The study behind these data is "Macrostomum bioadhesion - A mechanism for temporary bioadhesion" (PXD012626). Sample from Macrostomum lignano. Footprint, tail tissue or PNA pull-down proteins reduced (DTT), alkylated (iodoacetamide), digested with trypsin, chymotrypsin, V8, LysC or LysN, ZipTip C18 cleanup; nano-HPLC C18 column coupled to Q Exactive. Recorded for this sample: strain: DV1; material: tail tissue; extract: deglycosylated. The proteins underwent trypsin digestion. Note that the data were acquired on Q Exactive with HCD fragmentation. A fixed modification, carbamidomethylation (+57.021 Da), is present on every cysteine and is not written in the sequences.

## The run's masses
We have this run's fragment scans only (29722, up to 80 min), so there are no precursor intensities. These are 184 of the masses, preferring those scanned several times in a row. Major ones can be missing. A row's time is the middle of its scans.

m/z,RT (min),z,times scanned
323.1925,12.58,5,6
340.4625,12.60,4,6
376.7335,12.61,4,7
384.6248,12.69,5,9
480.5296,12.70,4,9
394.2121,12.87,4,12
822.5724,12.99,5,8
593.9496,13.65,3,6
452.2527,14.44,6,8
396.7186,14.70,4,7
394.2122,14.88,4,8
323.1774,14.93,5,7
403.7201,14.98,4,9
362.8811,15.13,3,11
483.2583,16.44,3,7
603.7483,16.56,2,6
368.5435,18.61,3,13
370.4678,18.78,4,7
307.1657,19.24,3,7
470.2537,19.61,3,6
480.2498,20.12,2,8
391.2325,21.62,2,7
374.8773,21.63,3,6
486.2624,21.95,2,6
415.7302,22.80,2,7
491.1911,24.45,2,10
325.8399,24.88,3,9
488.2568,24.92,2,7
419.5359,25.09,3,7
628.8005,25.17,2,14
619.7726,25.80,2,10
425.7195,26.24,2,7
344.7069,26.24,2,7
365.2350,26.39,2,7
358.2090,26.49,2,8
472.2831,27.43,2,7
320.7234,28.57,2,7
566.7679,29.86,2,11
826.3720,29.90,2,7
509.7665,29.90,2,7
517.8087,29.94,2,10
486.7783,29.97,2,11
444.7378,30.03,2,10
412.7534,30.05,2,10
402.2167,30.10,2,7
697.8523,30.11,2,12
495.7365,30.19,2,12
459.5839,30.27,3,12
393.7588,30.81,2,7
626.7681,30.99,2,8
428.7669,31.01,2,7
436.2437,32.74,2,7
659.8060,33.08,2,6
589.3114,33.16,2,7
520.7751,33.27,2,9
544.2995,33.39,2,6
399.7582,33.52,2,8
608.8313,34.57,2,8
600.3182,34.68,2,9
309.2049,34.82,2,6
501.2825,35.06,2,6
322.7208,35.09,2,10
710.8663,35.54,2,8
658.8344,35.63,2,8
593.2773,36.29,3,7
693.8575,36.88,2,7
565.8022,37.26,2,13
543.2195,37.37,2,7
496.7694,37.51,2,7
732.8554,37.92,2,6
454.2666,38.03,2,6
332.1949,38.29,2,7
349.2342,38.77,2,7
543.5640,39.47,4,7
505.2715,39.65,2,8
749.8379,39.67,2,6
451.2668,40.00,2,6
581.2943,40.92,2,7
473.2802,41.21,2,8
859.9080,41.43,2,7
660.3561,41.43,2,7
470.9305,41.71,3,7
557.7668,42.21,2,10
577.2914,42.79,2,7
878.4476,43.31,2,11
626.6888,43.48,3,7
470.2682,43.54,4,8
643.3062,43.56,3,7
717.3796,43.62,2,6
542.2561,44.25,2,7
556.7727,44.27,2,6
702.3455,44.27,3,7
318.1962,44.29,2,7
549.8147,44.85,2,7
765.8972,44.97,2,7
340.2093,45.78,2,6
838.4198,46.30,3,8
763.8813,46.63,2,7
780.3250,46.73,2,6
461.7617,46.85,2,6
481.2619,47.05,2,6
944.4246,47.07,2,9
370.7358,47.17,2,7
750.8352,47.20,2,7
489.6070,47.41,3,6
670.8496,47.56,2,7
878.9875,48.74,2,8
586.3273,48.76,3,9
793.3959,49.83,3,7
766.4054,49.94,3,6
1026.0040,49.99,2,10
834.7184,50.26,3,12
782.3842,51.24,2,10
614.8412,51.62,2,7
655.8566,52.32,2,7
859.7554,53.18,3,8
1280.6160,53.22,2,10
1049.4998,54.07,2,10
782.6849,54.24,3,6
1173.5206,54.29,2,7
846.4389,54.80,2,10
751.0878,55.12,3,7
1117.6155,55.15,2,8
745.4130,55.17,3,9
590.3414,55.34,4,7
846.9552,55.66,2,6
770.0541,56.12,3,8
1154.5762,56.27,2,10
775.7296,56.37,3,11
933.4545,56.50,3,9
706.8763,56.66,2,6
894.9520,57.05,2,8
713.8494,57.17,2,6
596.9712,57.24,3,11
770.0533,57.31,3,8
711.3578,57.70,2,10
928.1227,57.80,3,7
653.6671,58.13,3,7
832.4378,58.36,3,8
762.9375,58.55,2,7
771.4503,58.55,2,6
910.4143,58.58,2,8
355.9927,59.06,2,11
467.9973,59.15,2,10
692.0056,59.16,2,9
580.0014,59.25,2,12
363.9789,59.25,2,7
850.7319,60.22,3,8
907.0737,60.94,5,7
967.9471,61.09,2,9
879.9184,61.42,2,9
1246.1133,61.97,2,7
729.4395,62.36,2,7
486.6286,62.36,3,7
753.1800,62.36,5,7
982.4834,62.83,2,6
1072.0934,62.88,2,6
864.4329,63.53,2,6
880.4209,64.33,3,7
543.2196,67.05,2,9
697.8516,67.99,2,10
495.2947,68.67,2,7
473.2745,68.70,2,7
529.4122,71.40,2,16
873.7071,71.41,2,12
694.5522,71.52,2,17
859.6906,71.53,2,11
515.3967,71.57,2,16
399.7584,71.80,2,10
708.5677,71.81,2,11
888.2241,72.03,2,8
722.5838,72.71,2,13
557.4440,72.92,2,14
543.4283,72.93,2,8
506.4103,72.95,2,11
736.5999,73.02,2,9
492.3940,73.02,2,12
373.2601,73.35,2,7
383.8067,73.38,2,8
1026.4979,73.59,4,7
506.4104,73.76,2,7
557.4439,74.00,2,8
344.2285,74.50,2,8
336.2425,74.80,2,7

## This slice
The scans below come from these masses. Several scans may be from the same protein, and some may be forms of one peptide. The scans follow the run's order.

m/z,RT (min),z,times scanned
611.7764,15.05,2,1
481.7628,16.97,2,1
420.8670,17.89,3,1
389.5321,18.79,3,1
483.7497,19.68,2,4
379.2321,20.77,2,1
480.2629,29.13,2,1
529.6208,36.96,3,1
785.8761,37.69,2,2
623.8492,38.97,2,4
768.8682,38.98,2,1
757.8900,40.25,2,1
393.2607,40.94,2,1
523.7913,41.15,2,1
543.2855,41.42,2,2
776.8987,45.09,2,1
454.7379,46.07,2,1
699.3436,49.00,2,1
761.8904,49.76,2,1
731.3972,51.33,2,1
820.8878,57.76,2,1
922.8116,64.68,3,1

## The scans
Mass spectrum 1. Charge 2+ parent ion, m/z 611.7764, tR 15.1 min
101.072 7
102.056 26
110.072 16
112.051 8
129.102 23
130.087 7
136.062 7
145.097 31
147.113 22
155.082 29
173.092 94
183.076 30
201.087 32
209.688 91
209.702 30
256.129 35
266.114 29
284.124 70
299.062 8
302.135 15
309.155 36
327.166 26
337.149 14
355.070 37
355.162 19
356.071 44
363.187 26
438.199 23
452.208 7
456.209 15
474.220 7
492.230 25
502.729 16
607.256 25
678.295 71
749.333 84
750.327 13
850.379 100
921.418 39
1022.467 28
ID: EATATAADESEK
P(correct): 0.99
Protein: Uncharacterized protein (BOX15_Mlig012955g1, A0A267FZR0)
Peak identities: a1 at 102.056; y1-18 at 129.102; y1-17 at 130.087; y1 at 147.113; a2 at 173.092; b2-18 at 183.076; b2 at 201.087; b3-18 at 284.124; b3 at 302.135; b4-18 at 355.162; y3 at 363.187; y9-18^2 at 452.208; b5-18 at 456.209; b5 at 474.220; y4 at 492.230; y10-18^2 at 502.729; y5 at 607.256; y6 at 678.295; y7 at 749.333; y8 at 850.379; y9 at 921.418; y10 at 1022.467

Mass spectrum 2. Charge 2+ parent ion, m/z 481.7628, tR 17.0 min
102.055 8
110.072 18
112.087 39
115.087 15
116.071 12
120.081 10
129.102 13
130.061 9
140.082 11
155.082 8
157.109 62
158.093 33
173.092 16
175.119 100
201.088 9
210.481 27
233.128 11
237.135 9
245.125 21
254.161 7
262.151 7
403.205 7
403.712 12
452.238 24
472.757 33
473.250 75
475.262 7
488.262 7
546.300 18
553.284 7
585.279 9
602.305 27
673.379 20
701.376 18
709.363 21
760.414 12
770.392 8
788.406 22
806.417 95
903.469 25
ID: RPYANVSR
P(correct): 0.99
Protein: Uncharacterized protein (BOX15_Mlig012955g1, A0A267FZR0)
Peak identities: Imm-R-17 at 112.087; y1-18 at 157.109; y1-17 at 158.093; y1 at 175.119; b2-17 at 237.135; y2-17 at 245.125; b2 at 254.161; y2 at 262.151; y7^2 at 403.712; p-18^2 at 472.757; p-17^2 at 473.250; y4 at 475.262; b4 at 488.262; y5 at 546.300; b5-17 at 585.279; b5 at 602.305; a6 at 673.379; b6 at 701.376; y6 at 709.363; a7 at 760.414; b7-18 at 770.392; b7 at 788.406; y7 at 806.417

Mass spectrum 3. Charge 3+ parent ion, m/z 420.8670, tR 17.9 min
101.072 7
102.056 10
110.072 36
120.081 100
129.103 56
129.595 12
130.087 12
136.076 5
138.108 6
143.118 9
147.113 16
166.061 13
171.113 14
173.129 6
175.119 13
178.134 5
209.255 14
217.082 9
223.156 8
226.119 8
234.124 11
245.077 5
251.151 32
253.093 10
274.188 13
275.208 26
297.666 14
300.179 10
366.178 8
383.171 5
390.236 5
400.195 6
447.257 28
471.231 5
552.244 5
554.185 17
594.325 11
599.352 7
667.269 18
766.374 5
ID: LHDEGDFGDKK
P(correct): 0.99
Protein: Uncharacterized protein (BOX15_Mlig012955g1, A0A267FZR0)
Peak identities: Imm-E at 102.056; Imm-H at 110.072; Imm-F at 120.081; y1-18 at 129.103; y2-17^2 at 129.595; y1-17 at 130.087; y2^2 at 138.108; y1 at 147.113; internal DE-28 at 217.082; a2 at 223.156; internal DE at 245.077; b2 at 251.151; internal HD at 253.093; y2 at 275.208; y5^2 at 297.666; b3 at 366.178; y10^3 at 383.171; y3 at 390.236; y4 at 447.257; b5 at 552.244; y5 at 594.325; b6 at 667.269; y7 at 766.374

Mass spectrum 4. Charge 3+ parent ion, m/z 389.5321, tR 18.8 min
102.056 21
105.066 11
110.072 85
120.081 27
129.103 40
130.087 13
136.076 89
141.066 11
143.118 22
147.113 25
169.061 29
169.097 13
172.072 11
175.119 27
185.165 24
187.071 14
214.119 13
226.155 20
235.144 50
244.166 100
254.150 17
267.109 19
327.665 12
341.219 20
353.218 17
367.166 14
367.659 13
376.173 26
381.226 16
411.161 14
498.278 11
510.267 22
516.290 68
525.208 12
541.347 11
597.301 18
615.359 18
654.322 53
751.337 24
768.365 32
ID: EGLVNGSEHPK
P(correct): 0.99
Protein: Uncharacterized protein (BOX15_Mlig031896g2, A0A267DF37)
Peak identities: a1 at 102.056; Imm-H at 110.072; y1-18 at 129.103; y1-17 at 130.087; y1 at 147.113; b2-18 at 169.061; internal NG at 172.072; b2 at 187.071; internal VN at 214.119; y2-18 at 226.155; y2 at 244.166; internal EH at 267.109; y6^2 at 327.665; y7-17^2 at 376.173; y3 at 381.226; internal GSEH at 411.161; y4 at 510.267; y5 at 597.301; y6 at 654.322; y7-17 at 751.337; y7 at 768.365

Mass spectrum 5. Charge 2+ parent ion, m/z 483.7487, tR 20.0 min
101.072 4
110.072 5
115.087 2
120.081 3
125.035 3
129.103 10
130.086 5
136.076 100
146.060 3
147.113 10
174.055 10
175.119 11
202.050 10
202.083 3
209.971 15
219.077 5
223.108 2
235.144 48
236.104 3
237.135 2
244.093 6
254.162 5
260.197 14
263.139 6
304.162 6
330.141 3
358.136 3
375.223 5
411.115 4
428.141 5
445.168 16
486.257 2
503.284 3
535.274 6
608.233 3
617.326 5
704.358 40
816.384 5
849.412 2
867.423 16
ID: VYSNQDIK
P(correct): 0.99
Protein: Uncharacterized protein (BOX15_Mlig012955g1, A0A267FZR0)
Peak identities: Imm-Q at 101.072; y1-18 at 129.103; y1-17 at 130.086; Imm-Y at 136.076; y1 at 147.113; internal SN at 202.083; a2 at 235.144; internal QD at 244.093; y2 at 260.197; b2 at 263.139; internal SNQ at 330.141; internal NQD at 358.136; y3 at 375.223; internal SNQD at 445.168; y4-17 at 486.257; y4 at 503.284; y5 at 617.326; y6 at 704.358; y7-18 at 849.412; y7 at 867.423

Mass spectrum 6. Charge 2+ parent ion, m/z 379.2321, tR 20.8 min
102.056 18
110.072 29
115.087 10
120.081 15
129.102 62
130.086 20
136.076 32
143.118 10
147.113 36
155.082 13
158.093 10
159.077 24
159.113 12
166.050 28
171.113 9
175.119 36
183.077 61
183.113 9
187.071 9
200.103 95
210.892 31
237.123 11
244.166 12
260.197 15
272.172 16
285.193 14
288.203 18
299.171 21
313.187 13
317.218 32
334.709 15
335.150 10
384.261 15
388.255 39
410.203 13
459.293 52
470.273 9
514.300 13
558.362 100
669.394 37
ID: AQVAAGLK
P(correct): 0.99
Protein: Uncharacterized protein (BOX15_Mlig012955g1, A0A267FZR0)
Peak identities: y1-18 at 129.102; y1-17 at 130.086; internal VA-28 at 143.118; y1 at 147.113; internal VA at 171.113; b2-17 at 183.077; b2 at 200.103; y2 at 260.197; b3 at 299.171; internal AAGL at 313.187; y3 at 317.218; y4 at 388.255; y5 at 459.293; y6 at 558.362; y7-17 at 669.394

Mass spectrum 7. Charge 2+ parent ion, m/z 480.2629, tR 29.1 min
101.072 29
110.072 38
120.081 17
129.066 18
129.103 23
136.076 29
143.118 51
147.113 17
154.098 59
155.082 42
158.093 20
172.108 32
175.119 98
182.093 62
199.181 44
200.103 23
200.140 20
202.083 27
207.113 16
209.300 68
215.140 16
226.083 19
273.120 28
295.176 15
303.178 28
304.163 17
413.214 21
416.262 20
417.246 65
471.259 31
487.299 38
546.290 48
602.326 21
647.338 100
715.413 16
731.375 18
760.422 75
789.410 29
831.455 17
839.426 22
ID: QALTELER
P(correct): 0.99
Protein: FHA domain-containing protein (A0A1I8HQ85)
Peak identities: a1 at 101.072; y1-17 at 158.093; a2 at 172.108; y1 at 175.119; b2-18 at 182.093; b2 at 200.103; internal LT at 215.140; b3-18 at 295.176; y2 at 304.163; y3 at 417.246; p-18^2 at 471.259; y4 at 546.290; y5 at 647.338; y6 at 760.422; y7 at 831.455

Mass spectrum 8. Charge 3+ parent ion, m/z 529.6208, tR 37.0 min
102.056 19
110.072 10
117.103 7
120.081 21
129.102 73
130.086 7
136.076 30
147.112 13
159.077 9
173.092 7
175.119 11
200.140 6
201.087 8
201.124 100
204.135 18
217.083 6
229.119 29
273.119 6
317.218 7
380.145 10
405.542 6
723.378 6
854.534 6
ID: unidentified

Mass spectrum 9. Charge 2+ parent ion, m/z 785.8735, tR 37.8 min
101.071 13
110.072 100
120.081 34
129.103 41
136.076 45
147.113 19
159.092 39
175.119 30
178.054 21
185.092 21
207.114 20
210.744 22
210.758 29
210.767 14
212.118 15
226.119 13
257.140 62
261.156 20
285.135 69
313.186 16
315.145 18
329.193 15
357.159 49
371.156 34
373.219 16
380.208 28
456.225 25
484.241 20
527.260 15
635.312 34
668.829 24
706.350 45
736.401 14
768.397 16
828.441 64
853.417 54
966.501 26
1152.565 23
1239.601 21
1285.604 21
ID: YAPSGELFASAGSTGR
P(correct): 0.90
Protein: Actin-interacting protein 1 (BOX15_Mlig006413g1, A0A267GUK4)
Peak identities: Imm-F at 120.081; Imm-Y at 136.076; y1 at 175.119; a2 at 207.114; internal PSGE at 371.156; internal PSGEL at 484.241; y7 at 635.312; y14^2 at 668.829; y8 at 706.350; y9 at 853.417; y10 at 966.501; y12 at 1152.565; y13 at 1239.601

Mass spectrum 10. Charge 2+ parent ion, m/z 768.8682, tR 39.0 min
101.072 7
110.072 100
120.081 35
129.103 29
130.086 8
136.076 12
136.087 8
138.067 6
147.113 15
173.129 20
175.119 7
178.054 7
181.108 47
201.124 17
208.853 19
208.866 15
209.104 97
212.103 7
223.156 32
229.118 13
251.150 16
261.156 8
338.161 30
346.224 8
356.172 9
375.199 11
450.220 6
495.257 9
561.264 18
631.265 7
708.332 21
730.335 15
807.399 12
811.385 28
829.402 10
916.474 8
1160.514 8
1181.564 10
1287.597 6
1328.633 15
ID: HAFGSMVVFGENNK
P(correct): 0.99
Protein: Uncharacterized protein (BOX15_Mlig012955g1, A0A267FZR0)
Peak identities: Imm-H at 110.072; Imm-F at 120.081; y1-18 at 129.103; y1-17 at 130.086; y1 at 147.113; a2 at 181.108; b2 at 209.104; y2 at 261.156; b3-18 at 338.161; b3 at 356.172; y3 at 375.199; y5 at 561.264; b6 at 631.265; y6 at 708.332; b7 at 730.335; y7 at 807.399; b8 at 829.402; y11 at 1181.564; y12 at 1328.633

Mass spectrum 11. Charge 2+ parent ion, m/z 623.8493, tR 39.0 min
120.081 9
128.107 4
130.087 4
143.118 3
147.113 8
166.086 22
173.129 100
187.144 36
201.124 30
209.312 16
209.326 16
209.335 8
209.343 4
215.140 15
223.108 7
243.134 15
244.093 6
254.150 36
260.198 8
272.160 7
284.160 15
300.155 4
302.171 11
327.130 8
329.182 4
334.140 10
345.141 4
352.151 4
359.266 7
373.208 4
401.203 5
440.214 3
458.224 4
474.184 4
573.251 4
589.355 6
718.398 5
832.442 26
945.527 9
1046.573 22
ID: no reliable match

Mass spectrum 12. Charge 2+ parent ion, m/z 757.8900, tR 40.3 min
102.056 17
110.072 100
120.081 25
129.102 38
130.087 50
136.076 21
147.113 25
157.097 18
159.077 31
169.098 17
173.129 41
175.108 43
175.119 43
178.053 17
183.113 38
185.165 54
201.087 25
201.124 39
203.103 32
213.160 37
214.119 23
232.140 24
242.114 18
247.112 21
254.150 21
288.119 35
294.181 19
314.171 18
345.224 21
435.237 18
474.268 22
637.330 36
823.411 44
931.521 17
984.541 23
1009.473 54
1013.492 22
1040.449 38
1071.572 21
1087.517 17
ID: AGDTVSPEQLEALGK
P(correct): 0.60
Protein: FHA domain-containing protein (A0A1I8HQ85), if the peptide is right
Peak identities: Imm-E at 102.056; y1-18 at 129.102; y1-17 at 130.087; y1 at 147.113; y8-18^2 at 435.237; y9 at 984.541; y10 at 1071.572

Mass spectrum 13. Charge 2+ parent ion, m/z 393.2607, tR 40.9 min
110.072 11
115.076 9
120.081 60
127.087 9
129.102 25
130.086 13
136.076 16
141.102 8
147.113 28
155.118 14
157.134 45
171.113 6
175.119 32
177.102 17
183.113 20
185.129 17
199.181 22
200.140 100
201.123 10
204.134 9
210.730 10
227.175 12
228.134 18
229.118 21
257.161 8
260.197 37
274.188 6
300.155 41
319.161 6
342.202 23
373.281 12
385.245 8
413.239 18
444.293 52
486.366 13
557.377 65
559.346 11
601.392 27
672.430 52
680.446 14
ID: LADLLLK
P(correct): 0.98
Protein: Uncharacterized protein (BOX15_Mlig031896g2, A0A267DF37)
Peak identities: y1-18 at 129.102; y1-17 at 130.086; y1 at 147.113; a2 at 157.134; b2 at 185.129; y2 at 260.197; b3 at 300.155; internal DLL at 342.202; y3 at 373.281; a4 at 385.245; b4 at 413.239; y4 at 486.366; y5 at 601.392; y6 at 672.430

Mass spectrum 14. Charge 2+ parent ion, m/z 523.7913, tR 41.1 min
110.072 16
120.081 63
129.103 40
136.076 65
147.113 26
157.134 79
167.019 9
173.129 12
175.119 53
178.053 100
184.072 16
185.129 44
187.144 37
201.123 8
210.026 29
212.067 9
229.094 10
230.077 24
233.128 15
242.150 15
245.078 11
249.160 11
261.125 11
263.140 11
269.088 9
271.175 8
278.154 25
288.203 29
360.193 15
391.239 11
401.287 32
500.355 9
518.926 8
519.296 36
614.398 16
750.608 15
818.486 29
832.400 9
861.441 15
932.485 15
ID: NNGFNVLIR
P(correct): 0.98
Protein: Uncharacterized protein (BOX15_Mlig031896g2, A0A267DF37)
Peak identities: Imm-F at 120.081; y1 at 175.119; b2-17 at 212.067; b2 at 229.094; b3-17 at 269.088; y2-17 at 271.175; y2 at 288.203; y3 at 401.287; y4 at 500.355; y5 at 614.398; y7 at 818.486

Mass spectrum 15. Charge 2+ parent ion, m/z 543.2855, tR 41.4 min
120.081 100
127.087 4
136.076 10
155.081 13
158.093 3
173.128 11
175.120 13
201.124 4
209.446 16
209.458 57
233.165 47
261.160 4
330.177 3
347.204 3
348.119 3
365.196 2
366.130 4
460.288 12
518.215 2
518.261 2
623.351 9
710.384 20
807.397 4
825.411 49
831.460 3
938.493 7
ID: FLDSYLATR
P(correct): 0.99
Protein: Uncharacterized protein (BOX15_Mlig012955g1, A0A267FZR0)
Peak identities: Imm-F at 120.081; Imm-Y at 136.076; y1-17 at 158.093; y1 at 175.120; a2 at 233.165; b2 at 261.160; y3-17 at 330.177; y3 at 347.204; internal DSY-18 at 348.119; internal DSY at 366.130; y4 at 460.288; y5 at 623.351; y6 at 710.384; y7-18 at 807.397; y7 at 825.411; y8 at 938.493

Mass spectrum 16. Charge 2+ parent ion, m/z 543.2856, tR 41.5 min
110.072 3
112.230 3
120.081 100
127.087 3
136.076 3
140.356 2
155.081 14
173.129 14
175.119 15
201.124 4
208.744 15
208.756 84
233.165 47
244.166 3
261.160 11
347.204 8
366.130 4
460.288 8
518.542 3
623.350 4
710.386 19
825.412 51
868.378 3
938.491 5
Same precursor as scan 15 and at about the same time. Recurring here: scan 15's b2, y1, y3, y4, y5, y6, y7 and y8.
ID: FLDSYLATR
P(correct): 0.99
Protein: Uncharacterized protein (BOX15_Mlig012955g1, A0A267FZR0)
Peak identities: Imm-F at 120.081; Imm-Y at 136.076; y1 at 175.119; a2 at 233.165; b2 at 261.160; y3 at 347.204; internal DSY at 366.130; y4 at 460.288; y5 at 623.350; y6 at 710.386; y7 at 825.412; y8 at 938.491

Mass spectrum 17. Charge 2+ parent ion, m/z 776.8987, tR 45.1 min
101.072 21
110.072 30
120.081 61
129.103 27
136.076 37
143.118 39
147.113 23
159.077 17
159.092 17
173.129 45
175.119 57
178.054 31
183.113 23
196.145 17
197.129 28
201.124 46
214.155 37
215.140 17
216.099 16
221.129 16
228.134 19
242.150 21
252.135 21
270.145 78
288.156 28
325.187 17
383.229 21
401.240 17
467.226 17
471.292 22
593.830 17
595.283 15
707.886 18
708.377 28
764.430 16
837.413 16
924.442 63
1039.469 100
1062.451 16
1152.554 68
ID: LSSLLDSELQYER
P(correct): 0.99
Protein: Complement component 1 Q subcomponent-binding protein, mitochondrial (BOX15_Mlig022540g1, A0A267EXA3)
Peak identities: Imm-Q at 101.072; Imm-Y at 136.076; a2 at 173.129; y1 at 175.119; b2-18 at 183.113; b2 at 201.124; internal LQ-28 at 214.155; internal LQ at 242.150; b3-18 at 270.145; b3 at 288.156; b4-18 at 383.229; b4 at 401.240; y3 at 467.226; y4 at 595.283; y6 at 837.413; y7 at 924.442; y8 at 1039.469; y9 at 1152.554

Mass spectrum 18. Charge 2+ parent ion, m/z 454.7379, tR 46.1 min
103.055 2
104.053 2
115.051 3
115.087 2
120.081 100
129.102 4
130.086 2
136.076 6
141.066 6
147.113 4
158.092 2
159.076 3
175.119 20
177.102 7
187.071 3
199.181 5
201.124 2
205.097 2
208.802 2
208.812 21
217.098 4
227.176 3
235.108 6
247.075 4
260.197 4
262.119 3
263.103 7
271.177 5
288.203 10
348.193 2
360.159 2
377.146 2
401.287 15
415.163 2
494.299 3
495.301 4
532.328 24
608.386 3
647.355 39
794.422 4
ID: GGFDMLIR
P(correct): 0.99
Protein: Uncharacterized protein (BOX15_Mlig031896g2, A0A267DF37)
Peak identities: Imm-M at 104.053; b2 at 115.051; Imm-F at 120.081; y1-17 at 158.092; y1 at 175.119; internal GF-28 at 177.102; internal LI-28 at 199.181; internal GF at 205.097; internal LI at 227.176; internal FD-28 at 235.108; internal DM at 247.075; b3 at 262.119; internal FD at 263.103; y2-17 at 271.177; y2 at 288.203; internal DML at 360.159; b4 at 377.146; y3 at 401.287; y4 at 532.328; y5 at 647.355; y6 at 794.422

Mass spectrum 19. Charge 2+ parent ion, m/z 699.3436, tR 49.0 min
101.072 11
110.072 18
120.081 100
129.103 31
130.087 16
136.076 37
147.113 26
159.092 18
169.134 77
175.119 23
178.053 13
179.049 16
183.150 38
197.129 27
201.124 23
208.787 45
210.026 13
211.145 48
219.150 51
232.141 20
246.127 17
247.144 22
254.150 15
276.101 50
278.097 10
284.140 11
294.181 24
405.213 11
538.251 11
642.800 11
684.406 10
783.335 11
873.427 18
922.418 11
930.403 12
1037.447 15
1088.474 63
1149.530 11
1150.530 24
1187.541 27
ID: LPVGTFNMDEFK
P(correct): 0.99
Protein: Uncharacterized protein (BOX15_Mlig012955g1, A0A267FZR0)
Peak identities: Imm-F at 120.081; y1-18 at 129.103; y1-17 at 130.087; y1 at 147.113; a2 at 183.150; b2 at 211.145; internal PVG at 254.150; y2 at 294.181; y3-18 at 405.213; y4 at 538.251; y11^2 at 642.800; y6 at 783.335; y7 at 930.403; y9 at 1088.474; y10 at 1187.541

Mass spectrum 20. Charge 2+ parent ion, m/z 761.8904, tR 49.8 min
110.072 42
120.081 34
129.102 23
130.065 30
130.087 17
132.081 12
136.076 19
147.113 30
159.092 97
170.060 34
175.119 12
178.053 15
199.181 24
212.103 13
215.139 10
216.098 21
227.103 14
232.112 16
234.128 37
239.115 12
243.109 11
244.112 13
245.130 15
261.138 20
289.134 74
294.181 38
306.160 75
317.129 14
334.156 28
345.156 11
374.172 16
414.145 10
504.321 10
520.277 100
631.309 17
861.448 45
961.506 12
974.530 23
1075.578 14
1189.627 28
ID: WFNTLVNQPEFK
P(correct): 0.99
Protein: Uncharacterized protein (BOX15_Mlig012955g1, A0A267FZR0)
Peak identities: Imm-F at 120.081; y1-18 at 129.102; y1-17 at 130.087; y1 at 147.113; Imm-W at 159.092; internal TL at 215.139; internal NT at 216.098; internal PE at 227.103; internal NQ at 243.109; y2 at 294.181; a2 at 306.160; b2 at 334.156; internal PEF at 374.172; y4 at 520.277; y5-17 at 631.309; y7 at 861.448; y8 at 974.530; y9 at 1075.578; y10 at 1189.627

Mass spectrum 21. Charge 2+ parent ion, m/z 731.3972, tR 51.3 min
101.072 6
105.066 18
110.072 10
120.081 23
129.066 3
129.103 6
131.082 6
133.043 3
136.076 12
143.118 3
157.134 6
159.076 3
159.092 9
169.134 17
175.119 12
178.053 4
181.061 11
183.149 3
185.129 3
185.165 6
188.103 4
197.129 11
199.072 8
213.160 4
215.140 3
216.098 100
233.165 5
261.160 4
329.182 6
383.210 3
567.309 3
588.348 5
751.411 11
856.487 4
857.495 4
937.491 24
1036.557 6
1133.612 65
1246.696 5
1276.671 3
ID: SQIPVWYSNLVR
P(correct): 0.99
Protein: Translocator protein (BOX15_Mlig011215g2, A0A267DXV4)
Peak identities: Imm-Q at 101.072; Imm-Y at 136.076; Imm-W at 159.092; internal PV-28 at 169.134; y1 at 175.119; internal LV-28 at 185.165; a2 at 188.103; internal PV at 197.129; b2-17 at 199.072; internal LV at 213.160; b2 at 216.098; b3 at 329.182; internal PVW at 383.210; y9^2 at 567.309; y5 at 588.348; y6 at 751.411; y7 at 937.491; y8 at 1036.557; y9 at 1133.612; y10 at 1246.696

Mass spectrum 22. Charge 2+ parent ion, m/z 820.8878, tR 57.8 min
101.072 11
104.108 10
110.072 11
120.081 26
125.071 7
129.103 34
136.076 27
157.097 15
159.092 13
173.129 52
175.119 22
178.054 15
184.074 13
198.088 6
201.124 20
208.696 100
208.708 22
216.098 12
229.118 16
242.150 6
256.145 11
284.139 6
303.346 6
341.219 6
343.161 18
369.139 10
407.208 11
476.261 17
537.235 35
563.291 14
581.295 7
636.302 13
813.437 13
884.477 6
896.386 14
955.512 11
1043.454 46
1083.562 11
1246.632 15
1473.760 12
ID: GVIDNVFEMVCTEK
P(correct): 0.90
Protein: Uncharacterized protein (BOX15_Mlig031896g2, A0A267DF37)
Peak identities: Imm-F at 120.081; a2 at 129.103; b2 at 157.097; internal IDN at 343.161; y4 at 537.235; b6-17 at 581.295; y5 at 636.302; y7 at 896.386; y8 at 1043.454

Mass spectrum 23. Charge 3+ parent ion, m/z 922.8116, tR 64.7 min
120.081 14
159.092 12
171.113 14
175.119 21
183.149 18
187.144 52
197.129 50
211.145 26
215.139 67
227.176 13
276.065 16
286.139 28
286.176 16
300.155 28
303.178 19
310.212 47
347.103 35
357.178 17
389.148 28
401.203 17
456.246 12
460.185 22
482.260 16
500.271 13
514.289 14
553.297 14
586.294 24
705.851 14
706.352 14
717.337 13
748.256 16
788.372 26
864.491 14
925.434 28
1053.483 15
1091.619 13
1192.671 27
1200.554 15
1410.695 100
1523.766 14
ID: ITLADVAVACDLLPLFQHAMGPEQR as its M+1 isotope
P(correct): 0.99
Protein: Uncharacterized protein (BOX15_Mlig012955g1, A0A267FZR0)
Peak identities: Imm-F at 120.081; internal VA at 171.113; y1 at 175.119; internal LP-28 at 183.149; a2 at 187.144; b2-18 at 197.129; internal LP at 211.145; b2 at 215.139; internal LL at 227.176; internal CD at 276.065; internal ADV at 286.139; internal TLA at 286.176; internal LAD at 300.155; y2 at 303.178; b3-18 at 310.212; internal ACD at 347.103; internal ADVA at 357.178; internal CDL at 389.148; internal TLAD at 401.203; internal ACDL at 460.185; b5 at 514.289; y5 at 586.294; y12^2 at 705.851; y12^2 13C at 706.352; y6 at 717.337; y7 at 788.372; y8 at 925.434; y9 at 1053.483; y10 at 1200.554; y12 at 1410.695; y13 at 1523.766

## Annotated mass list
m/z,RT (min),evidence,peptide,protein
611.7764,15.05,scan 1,EATATAADESEK,Uncharacterized protein (A0A267FZR0)
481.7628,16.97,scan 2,RPYANVSR,Uncharacterized protein (A0A267FZR0)
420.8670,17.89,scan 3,LHDEGDFGDKK,Uncharacterized protein (A0A267FZR0)
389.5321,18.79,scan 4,EGLVNGSEHPK,Uncharacterized protein (A0A267DF37)
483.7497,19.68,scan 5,VYSNQDIK,Uncharacterized protein (A0A267FZR0)
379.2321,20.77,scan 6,AQVAAGLK,Uncharacterized protein (A0A267FZR0)
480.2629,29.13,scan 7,QALTELER,FHA domain-containing protein (A0A1I8HQ85)
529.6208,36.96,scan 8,not assigned,-
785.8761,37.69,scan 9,YAPSGELFASAGSTGR,Actin-interacting protein 1 (A0A267GUK4)
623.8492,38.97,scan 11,not assigned,-
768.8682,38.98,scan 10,HAFGSMVVFGENNK,Uncharacterized protein (A0A267FZR0)
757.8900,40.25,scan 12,AGDTVSPEQLEALGK (uncertain),"FHA domain-containing protein (A0A1I8HQ85), if the peptide is right"
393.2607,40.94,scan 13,LADLLLK,Uncharacterized protein (A0A267DF37)
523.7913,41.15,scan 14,NNGFNVLIR,Uncharacterized protein (A0A267DF37)
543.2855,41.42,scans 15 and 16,FLDSYLATR,Uncharacterized protein (A0A267FZR0)
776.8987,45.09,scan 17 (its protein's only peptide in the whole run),LSSLLDSELQYER,"Complement component 1 Q subcomponent-binding protein, mitochondrial (A0A267EXA3) (rests on one peptide)"
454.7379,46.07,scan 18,GGFDMLIR,Uncharacterized protein (A0A267DF37)
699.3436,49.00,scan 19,LPVGTFNMDEFK,Uncharacterized protein (A0A267FZR0)
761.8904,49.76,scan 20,WFNTLVNQPEFK,Uncharacterized protein (A0A267FZR0)
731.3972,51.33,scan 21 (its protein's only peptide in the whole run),SQIPVWYSNLVR,Translocator protein (A0A267DXV4) (rests on one peptide)
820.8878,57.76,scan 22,GVIDNVFEMVCTEK,Uncharacterized protein (A0A267DF37)
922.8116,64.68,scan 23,ITLADVAVACDLLPLFQHAMGPEQR as its M+1 isotope,Uncharacterized protein (A0A267FZR0)

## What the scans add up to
- Scans 1, 2, 3, 5, 6, 10, 15, 16, 19, 20 and 23: 10 peptides of Uncharacterized protein (BOX15_Mlig012955g1, A0A267FZR0). These scans cover residues 127-143, 151-195, 252-263, 274-285, 287-294, 346-359 and 409-419 of its 427 residues.
- Scans 4, 13, 14, 18 and 22: 5 peptides of Uncharacterized protein (BOX15_Mlig031896g2, A0A267DF37). These scans cover residues 71-79, 128-141, 247-257, 453-460 and 679-685 of its 724 residues.